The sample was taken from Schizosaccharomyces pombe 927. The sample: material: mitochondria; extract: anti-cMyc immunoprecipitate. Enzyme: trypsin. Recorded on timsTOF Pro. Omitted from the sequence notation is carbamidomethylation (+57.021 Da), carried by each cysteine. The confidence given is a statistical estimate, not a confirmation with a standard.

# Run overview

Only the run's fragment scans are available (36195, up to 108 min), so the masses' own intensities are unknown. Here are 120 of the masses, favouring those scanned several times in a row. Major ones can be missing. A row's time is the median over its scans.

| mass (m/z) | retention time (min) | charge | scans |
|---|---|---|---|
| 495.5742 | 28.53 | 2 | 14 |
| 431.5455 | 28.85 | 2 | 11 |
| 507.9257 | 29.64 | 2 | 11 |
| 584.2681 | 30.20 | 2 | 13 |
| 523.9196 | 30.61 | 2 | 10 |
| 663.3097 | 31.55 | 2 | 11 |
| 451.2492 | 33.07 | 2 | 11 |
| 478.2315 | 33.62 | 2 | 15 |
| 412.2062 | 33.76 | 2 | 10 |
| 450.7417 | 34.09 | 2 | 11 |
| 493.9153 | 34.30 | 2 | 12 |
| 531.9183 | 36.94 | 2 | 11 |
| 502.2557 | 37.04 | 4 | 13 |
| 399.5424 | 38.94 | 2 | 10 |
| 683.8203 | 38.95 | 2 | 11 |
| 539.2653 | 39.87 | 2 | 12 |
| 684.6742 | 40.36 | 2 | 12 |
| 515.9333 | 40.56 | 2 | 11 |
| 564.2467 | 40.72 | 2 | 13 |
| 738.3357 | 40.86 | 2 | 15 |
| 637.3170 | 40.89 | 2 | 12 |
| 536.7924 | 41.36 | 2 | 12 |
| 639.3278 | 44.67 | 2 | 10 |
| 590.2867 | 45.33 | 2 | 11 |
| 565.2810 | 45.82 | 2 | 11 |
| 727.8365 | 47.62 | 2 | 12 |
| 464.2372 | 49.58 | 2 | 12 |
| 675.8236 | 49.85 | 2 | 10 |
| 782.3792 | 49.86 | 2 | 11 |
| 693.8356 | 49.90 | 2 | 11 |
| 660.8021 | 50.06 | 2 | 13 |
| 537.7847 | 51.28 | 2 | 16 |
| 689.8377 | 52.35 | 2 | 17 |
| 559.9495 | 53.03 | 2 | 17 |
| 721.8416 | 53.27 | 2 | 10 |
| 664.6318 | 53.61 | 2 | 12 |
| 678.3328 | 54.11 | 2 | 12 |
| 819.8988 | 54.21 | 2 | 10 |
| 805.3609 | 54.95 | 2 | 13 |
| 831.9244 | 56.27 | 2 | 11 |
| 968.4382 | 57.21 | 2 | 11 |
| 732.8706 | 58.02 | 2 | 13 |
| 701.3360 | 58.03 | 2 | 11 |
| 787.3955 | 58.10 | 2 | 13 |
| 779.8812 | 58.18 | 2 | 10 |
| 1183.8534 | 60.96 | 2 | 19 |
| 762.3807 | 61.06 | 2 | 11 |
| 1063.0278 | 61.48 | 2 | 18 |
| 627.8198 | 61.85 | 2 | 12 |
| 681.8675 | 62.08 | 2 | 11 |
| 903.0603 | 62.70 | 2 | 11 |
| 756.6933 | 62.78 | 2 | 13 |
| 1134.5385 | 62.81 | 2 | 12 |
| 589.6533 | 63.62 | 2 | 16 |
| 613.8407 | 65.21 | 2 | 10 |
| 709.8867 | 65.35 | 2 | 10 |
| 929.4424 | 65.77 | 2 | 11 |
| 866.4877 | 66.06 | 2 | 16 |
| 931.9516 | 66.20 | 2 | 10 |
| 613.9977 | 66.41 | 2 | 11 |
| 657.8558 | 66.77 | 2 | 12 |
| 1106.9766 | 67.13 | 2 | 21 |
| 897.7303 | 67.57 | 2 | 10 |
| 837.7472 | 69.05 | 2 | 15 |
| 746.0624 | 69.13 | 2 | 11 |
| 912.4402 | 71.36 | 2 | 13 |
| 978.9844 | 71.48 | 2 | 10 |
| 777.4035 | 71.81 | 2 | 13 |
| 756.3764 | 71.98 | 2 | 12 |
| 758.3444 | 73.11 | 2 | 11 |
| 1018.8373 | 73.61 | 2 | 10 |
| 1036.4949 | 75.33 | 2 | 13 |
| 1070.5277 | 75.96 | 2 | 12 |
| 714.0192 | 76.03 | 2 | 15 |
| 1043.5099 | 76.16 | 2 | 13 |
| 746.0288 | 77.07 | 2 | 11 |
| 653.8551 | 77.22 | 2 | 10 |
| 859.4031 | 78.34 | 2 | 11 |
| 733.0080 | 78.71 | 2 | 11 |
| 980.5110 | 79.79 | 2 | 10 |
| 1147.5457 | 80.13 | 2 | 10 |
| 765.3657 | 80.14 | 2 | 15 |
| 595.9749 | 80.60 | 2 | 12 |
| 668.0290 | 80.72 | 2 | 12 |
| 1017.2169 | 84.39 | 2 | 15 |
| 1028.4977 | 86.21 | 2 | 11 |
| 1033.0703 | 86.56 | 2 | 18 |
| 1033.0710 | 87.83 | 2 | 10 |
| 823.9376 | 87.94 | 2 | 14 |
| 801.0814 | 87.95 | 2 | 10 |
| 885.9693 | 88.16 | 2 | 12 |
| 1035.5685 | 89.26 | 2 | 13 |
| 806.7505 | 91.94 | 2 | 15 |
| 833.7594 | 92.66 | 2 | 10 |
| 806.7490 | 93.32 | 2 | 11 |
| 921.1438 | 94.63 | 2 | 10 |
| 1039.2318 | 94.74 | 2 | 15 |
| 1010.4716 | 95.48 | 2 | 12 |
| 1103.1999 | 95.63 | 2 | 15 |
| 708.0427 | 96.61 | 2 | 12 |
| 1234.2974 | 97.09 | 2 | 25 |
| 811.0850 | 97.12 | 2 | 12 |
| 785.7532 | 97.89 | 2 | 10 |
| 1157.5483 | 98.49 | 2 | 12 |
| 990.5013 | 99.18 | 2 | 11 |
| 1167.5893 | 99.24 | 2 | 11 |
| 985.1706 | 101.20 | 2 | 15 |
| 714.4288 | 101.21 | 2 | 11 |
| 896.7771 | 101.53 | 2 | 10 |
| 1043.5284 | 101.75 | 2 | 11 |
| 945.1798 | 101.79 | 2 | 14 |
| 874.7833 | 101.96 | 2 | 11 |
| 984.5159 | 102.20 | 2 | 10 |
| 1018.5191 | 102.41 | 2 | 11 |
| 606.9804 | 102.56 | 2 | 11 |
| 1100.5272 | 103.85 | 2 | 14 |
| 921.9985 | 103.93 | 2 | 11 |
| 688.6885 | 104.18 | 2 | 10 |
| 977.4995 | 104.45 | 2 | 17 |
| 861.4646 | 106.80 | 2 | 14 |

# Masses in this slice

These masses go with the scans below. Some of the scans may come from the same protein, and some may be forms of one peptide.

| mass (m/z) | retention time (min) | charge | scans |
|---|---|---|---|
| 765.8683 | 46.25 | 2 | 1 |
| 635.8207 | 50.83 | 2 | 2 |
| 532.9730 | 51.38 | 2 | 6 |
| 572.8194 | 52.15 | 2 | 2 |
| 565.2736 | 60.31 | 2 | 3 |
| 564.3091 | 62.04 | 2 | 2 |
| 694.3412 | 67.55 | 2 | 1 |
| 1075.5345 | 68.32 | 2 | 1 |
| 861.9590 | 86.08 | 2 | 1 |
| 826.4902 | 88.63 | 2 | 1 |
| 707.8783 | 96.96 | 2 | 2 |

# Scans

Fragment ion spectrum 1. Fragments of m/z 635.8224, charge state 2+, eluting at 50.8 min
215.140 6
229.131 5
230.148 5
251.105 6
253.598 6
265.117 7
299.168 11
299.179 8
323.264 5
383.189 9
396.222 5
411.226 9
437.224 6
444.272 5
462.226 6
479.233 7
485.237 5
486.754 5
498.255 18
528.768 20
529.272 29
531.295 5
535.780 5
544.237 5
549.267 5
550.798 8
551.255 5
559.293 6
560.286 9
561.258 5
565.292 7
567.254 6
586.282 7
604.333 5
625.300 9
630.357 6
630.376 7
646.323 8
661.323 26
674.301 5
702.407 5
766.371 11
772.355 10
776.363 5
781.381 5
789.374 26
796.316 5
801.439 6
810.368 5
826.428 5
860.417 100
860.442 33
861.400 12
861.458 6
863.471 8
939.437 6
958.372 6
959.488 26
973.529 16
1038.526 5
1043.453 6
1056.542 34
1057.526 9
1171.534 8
Assignments: 498.255 y(4), 661.323 y(5) +Y, 789.374 y(6) +Q, 959.488 y(8) +VA, 1056.542 y(9) +P, 528.768 y(9)++, 586.282 y(10)++ +D, 411.226 b(4), 860.417 b(8), 230.148 y(2)-H2O, 772.355 y(6)-NH3, 1038.526 y(9)-H2O, 251.105 YS internal, 265.117 YT internal, 396.222 PVAQ internal, 559.293 PVAQY internal, 646.323 PVAQYS internal
Peptide: VDPVAQYSYTK (prob. 99%)

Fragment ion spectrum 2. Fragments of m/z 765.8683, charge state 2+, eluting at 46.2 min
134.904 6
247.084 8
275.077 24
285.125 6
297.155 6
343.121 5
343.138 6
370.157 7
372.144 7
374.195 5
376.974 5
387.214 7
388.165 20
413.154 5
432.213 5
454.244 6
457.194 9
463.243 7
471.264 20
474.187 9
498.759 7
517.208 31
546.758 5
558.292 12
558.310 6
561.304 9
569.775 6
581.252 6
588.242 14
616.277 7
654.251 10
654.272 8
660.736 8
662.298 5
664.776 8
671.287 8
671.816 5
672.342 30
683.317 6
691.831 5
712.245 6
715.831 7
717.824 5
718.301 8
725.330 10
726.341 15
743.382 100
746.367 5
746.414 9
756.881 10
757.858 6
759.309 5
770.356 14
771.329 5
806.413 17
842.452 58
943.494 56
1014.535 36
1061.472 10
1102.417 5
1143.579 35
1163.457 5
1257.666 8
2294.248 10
Assignments: 471.264 y(4), 558.292 y(5) +S, 672.342 y(6) +N, 743.382 y(7) +A, 842.452 y(8) +V, 943.494 y(9) +T, 1014.535 y(10) +A, 1143.579 y(11) +E, 275.077 b(2) +NC, 388.165 b(3) +L, 517.208 b(4) +E, 588.242 b(5) +A, 454.244 y(4)-NH3, 726.341 y(7)-NH3, 463.243 y(9)-H2O++, 498.759 y(10)-H2O++, 370.157 b(3)-H2O, 671.287 b(6)-H2O, 770.356 b(7)-H2O, 771.329 b(7)-NH3, 247.084 a(2), 297.155 PQA internal
Peptide: NCLEATVANSPQAR (prob. 99%)

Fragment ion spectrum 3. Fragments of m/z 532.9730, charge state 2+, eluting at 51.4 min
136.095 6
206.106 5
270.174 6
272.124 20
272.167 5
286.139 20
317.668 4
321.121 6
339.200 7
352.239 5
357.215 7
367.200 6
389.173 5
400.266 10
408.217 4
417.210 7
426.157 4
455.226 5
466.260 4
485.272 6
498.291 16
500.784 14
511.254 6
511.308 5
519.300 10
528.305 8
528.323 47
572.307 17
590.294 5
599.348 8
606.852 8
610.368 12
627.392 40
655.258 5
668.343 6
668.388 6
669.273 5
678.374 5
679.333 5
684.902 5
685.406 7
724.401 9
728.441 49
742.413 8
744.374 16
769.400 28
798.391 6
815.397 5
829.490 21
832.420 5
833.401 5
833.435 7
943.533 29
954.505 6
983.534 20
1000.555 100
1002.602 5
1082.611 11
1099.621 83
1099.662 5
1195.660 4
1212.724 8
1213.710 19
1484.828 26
Assignments: no assignments
Peptide: unidentified

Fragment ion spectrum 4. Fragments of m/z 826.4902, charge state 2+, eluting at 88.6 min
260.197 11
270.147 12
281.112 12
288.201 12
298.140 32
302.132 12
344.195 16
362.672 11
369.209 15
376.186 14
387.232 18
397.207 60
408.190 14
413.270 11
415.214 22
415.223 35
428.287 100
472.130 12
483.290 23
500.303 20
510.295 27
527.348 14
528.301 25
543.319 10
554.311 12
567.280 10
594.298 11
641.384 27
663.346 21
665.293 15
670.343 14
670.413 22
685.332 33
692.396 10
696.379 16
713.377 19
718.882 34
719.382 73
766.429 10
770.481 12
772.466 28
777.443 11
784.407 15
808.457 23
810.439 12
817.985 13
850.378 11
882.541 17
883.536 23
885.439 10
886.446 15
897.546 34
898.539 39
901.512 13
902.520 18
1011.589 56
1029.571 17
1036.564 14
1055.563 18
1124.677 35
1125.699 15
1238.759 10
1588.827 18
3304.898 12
Assignments: 428.287 y(4), 670.413 y(6) +LE, 897.546 y(9) +AGV, 1011.589 y(10) +N, 1124.677 y(11) +L, 415.223 b(4), 528.301 b(5) +I, 641.384 b(6) +L, 298.140 b(3)-H2O, 397.207 b(4)-H2O, 510.295 b(5)-H2O, 808.457 b(8)-H2O, 817.985 precursor-NH3++
Peptide: LDSVILNAGVLEPIAK (prob. 90%)

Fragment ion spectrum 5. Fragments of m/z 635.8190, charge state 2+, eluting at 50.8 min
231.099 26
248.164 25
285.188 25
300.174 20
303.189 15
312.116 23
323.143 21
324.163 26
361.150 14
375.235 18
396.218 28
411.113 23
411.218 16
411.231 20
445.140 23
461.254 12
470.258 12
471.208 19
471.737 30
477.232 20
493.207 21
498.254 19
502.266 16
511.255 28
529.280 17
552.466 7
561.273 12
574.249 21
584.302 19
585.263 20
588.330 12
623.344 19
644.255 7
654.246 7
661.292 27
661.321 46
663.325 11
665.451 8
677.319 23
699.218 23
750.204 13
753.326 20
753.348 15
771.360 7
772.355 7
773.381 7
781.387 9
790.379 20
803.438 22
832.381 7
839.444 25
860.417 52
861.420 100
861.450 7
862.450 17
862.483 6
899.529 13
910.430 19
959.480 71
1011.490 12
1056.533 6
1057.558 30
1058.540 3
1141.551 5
Same precursor as scan 1 and at about the same time. Shared peaks include scan 1's b(4), b(8), y(4), y(5), y(8) and y(9).
Assignments: 248.164 y(2) +TK, 498.254 y(4) +SY, 661.321 y(5) +Y, 959.480 y(8) +VAQ, 1056.533 y(9) +P, 411.218 b(4), 773.381 b(7) +AQY, 860.417 b(8) +S, 771.360 y(6)-H2O, 772.355 y(6)-NH3, 471.737 y(8)-NH3++
Peptide: VDPVAQYSYTK (prob. 99%)

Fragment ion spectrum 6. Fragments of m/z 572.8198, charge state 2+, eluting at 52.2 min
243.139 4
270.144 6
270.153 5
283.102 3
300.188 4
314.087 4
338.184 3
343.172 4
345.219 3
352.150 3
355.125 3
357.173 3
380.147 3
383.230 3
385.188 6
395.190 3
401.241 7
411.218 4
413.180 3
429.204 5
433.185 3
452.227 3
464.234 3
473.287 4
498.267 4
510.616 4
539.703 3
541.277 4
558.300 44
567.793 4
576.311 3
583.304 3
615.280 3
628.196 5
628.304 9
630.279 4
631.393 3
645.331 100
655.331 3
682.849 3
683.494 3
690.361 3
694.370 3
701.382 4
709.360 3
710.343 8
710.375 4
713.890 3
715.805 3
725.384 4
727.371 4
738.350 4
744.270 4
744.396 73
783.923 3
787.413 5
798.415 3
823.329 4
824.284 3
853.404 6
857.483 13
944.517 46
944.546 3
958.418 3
Assignments: 558.300 y(5), 645.331 y(6) +S, 744.396 y(7) +V, 857.483 y(8) +I, 944.517 y(9) +S, 401.241 b(4), 343.172 y(3)-NH3, 541.277 y(5)-NH3, 628.304 y(6)-NH3, 727.371 y(7)-NH3, 270.144 b(3)-H2O, 383.230 b(4)-H2O
Peptide: SISIVSPTANR (prob. 99%)

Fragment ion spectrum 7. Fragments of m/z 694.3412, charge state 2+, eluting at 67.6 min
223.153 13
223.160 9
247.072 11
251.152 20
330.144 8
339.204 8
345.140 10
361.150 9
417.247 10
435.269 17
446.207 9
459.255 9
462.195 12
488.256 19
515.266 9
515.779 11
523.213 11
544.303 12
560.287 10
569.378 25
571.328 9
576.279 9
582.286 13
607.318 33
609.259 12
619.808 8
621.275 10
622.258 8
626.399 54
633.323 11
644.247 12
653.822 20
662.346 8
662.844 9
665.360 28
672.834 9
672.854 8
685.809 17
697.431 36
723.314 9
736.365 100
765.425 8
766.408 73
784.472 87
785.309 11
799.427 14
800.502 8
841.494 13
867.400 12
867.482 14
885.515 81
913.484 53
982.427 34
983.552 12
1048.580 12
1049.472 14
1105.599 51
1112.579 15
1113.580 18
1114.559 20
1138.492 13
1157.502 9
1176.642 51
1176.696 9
Assignments: 417.247 y(3) +ELR, 665.360 y(5) +TF, 766.408 y(6) +T, 913.484 y(7) +F, 1112.579 y(9) +AQ, 622.258 b(5), 723.314 b(6) +T, 1113.580 y(9) iso1
Peptide: M(+15.99)QAQFTTFELR (prob. 99%)

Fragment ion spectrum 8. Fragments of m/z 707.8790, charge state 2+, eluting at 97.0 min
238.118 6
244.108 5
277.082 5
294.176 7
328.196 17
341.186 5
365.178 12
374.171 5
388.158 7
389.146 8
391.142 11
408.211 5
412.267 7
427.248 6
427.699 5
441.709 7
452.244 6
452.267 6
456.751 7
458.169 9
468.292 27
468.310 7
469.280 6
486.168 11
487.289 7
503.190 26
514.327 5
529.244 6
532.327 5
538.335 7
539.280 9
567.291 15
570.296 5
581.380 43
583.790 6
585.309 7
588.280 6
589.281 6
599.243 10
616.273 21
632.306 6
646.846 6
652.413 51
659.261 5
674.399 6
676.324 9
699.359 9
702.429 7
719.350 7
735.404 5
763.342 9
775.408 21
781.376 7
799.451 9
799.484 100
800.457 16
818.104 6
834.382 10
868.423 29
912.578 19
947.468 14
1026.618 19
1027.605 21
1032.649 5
Assignments: 468.292 y(4), 581.380 y(5) +L, 652.413 y(6) +A, 799.484 y(7) +F, 912.578 y(8) +I, 1026.618 y(9) +N, 389.146 b(3) +DLC, 503.190 b(4) +N, 616.273 b(5) +I, 763.342 b(6) +F, 834.382 b(7) +A, 947.468 b(8) +L, 585.309 y(10)-NH3++, 486.168 b(4)-NH3, 599.243 b(5)-NH3, 588.280 a(5), 699.359 precursor-NH3++
Peptide: DLCNIFALPVPR (prob. 99%)

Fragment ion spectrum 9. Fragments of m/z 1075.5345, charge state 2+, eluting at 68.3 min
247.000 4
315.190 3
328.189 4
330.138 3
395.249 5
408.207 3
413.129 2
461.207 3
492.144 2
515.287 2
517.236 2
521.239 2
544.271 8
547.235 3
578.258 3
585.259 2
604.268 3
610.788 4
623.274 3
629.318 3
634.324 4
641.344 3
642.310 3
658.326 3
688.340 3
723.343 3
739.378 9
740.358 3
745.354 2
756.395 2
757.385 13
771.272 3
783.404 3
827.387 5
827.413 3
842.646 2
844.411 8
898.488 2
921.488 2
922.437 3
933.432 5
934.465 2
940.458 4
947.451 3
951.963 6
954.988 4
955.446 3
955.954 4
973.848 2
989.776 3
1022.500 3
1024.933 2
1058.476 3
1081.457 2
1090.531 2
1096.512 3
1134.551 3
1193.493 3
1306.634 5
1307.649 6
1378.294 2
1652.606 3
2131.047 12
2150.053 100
Assignments: 521.239 y(4), 634.324 y(5) +L, 933.432 y(8) +NNA, 1096.512 y(9) +Y, 1306.634 y(11) +PI, 544.271 b(5), 658.326 b(6) +N, 757.385 b(7) +V, 844.411 b(8) +S, 688.340 y(6)-NH3, 739.378 b(7)-H2O, 740.358 b(7)-NH3, 827.387 b(8)-NH3, 2150.053 precursor, 330.138 QSN internal
Peptide: LQSQSNVSPIYNNALDCVK (prob. 90%)

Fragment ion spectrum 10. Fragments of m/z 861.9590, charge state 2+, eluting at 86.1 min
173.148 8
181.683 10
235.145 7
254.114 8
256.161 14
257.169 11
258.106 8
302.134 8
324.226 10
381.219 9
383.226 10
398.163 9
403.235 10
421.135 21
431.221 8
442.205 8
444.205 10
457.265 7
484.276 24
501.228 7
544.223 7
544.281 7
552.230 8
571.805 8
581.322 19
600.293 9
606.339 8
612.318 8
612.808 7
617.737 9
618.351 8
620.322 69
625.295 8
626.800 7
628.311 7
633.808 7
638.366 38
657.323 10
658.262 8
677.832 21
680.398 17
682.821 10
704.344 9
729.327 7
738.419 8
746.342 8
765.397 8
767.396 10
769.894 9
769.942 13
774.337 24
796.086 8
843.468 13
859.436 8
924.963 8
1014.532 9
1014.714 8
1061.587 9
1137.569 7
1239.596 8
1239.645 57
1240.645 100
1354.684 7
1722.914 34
Assignments: 381.219 y(3) +FSK, 680.398 y(6) +VSL, 843.468 y(7) +Y, 1014.532 y(9) +GN, 571.805 y(10)++ +Q, 1239.645 y(11) +P, 620.322 y(11)++, 1354.684 y(12) +D, 677.832 y(12)++, 769.894 y(14)++ +AL, 256.161 b(3) +AIA, 484.276 b(5) +LD, 581.322 b(6) +P, 1722.914 precursor
Peptide: AIALDPQGNYVSLFSK (prob. 99%)

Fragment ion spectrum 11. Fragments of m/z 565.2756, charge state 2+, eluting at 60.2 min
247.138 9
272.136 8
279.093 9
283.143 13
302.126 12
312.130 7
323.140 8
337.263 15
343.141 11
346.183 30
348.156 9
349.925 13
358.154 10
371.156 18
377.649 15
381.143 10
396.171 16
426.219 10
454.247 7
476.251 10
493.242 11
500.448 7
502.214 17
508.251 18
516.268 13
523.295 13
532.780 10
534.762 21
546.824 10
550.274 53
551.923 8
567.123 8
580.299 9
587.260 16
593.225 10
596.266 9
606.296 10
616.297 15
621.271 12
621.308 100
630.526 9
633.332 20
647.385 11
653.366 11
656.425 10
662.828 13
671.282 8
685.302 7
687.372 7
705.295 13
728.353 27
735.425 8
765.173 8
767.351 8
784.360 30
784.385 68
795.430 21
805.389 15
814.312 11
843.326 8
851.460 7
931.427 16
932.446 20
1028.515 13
Assignments: 346.183 y(3) +GNR, 493.242 y(4) +F, 550.274 y(5) +G, 621.308 y(6) +A, 784.385 y(7) +Y, 931.427 y(8) +F, 1028.515 y(9) +P, 784.360 b(7), 272.136 y(2)-NH3, 767.351 y(7)-NH3
Peptide: TPFYAGFGNR (prob. 99%)

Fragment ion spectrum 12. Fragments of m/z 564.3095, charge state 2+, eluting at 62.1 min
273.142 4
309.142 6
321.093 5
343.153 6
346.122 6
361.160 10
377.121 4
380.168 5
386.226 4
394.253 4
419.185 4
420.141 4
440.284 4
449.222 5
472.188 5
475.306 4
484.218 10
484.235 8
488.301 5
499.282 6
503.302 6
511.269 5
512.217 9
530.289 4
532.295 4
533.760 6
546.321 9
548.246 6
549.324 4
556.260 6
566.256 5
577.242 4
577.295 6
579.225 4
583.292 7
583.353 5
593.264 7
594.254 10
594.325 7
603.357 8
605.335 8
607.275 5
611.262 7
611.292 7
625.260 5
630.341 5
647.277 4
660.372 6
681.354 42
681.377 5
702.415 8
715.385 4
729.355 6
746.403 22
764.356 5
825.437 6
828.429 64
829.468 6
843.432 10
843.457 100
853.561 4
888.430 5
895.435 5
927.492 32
Assignments: 594.325 y(5), 681.354 y(6) +S, 828.429 y(7) +F, 927.492 y(8) +V, 577.295 y(5)-NH3, 512.217 FSNY internal
Peptide: SIVFSNYVAK (prob. 90%)

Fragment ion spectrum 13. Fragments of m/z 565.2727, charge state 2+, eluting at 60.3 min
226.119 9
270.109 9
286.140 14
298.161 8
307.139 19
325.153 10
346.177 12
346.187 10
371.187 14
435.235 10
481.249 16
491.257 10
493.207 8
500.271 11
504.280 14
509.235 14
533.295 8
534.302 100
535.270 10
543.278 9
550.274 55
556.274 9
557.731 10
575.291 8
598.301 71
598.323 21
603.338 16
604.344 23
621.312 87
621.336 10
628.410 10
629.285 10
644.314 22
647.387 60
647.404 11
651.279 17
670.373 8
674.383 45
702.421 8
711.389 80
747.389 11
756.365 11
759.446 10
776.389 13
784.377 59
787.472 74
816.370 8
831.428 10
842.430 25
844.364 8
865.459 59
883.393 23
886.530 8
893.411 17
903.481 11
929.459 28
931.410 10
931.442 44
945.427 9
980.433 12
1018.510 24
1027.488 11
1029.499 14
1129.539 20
The same precursor as scan 11 and at about the same time. Shared peaks include scan 11's b(7), y(3), y(5), y(6) and y(8).
Assignments: 346.187 y(3) +GNR, 550.274 y(5) +GF, 621.312 y(6) +A, 931.442 y(8) +FY, 346.177 b(3) +TPF, 509.235 b(4) +Y, 784.377 b(7) +AGF, 481.249 a(4), 556.274 precursor-H2O++, 1129.539 precursor
Peptide: TPFYAGFGNR (prob. 99%)

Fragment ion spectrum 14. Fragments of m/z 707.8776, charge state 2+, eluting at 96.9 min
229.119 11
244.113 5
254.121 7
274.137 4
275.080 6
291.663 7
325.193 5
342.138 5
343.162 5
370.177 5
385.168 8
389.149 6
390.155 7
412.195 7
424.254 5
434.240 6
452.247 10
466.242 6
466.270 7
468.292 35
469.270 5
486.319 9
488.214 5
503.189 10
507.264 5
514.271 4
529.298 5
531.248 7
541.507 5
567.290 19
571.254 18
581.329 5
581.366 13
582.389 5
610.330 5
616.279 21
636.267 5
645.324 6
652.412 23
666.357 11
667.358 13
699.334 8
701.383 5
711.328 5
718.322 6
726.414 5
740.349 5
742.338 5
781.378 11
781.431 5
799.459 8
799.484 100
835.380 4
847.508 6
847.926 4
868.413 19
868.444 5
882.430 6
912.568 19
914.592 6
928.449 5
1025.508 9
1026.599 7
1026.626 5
Same precursor as scan 8 and at about the same time. The peaks in common include scan 8's b(4), b(5), y(4), y(5), y(6), y(7), y(8) and y(9).
Assignments: 468.292 y(4), 581.366 y(5) +L, 652.412 y(6) +A, 799.484 y(7) +F, 912.568 y(8) +I, 1026.599 y(9) +N, 229.119 b(2) +DL, 389.149 b(3) +C, 503.189 b(4) +N, 616.279 b(5) +I, 275.080 CN internal
Peptide: DLCNIFALPVPR (prob. 99%)

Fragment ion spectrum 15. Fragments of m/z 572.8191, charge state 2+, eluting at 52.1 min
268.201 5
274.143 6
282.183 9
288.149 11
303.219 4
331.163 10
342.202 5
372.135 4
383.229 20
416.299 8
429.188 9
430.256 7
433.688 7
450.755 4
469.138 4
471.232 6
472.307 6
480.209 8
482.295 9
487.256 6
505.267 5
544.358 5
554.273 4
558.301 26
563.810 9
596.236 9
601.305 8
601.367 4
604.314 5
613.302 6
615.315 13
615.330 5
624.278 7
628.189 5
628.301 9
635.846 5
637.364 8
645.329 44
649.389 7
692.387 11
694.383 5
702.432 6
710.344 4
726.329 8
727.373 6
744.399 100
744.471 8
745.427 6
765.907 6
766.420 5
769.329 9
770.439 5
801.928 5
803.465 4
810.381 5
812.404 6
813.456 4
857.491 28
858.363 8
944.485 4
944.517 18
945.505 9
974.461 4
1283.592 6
Same precursor as scan 6 and at about the same time. The peaks in common include scan 6's y(5), y(6), y(7), y(8) and y(9).
Assignments: 558.301 y(5), 645.329 y(6) +S, 744.399 y(7) +V, 857.491 y(8) +I, 944.517 y(9) +S, 628.301 y(6)-NH3, 727.373 y(7)-NH3, 383.229 b(4)-H2O, 482.295 b(5)-H2O, 563.810 precursor-H2O++
Peptide: SISIVSPTANR (prob. 99%)

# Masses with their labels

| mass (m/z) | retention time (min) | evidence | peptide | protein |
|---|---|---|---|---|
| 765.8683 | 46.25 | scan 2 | NCLEATVANSPQAR | gtr1 |
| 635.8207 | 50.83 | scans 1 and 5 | VDPVAQYSYTK | scp1 |
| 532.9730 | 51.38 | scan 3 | unknown | - |
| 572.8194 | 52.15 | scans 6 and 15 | SISIVSPTANR | scp1 |
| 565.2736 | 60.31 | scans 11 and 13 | TPFYAGFGNR | ned1 |
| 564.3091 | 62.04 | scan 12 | SIVFSNYVAK | gtr1 |
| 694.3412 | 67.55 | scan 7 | M(+15.99)QAQFTTFELR | gtr1 |
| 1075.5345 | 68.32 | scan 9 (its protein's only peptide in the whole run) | LQSQSNVSPIYNNALDCVK | ymc1 (rests on one peptide) |
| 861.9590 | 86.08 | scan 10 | AIALDPQGNYVSLFSK | scp1 |
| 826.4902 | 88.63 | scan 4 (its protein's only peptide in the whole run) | LDSVILNAGVLEPIAK | SPBC30D10.05c (rests on one peptide) |
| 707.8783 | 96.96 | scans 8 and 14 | DLCNIFALPVPR | ned1 |

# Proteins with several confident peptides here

- Scans 1, 5, 6, 10 and 15: 3 peptides of Sterol regulatory element-binding protein cleavage-activating protein (scp1, O43043). These scans cover residues 144-154, 644-659 and 743-753 of its 1086 residues.
- Scans 2, 7 and 12: 3 peptides of GTP-binding protein gtr1 (gtr1, O74824). These scans cover residues 20-29, 103-116 and 242-252 of its 308 residues.
- Scans 8, 11, 13 and 14: 2 peptides of Nuclear elongation and deformation protein 1 (ned1, Q9UUJ6). These scans cover residues 487-508 of its 656 residues.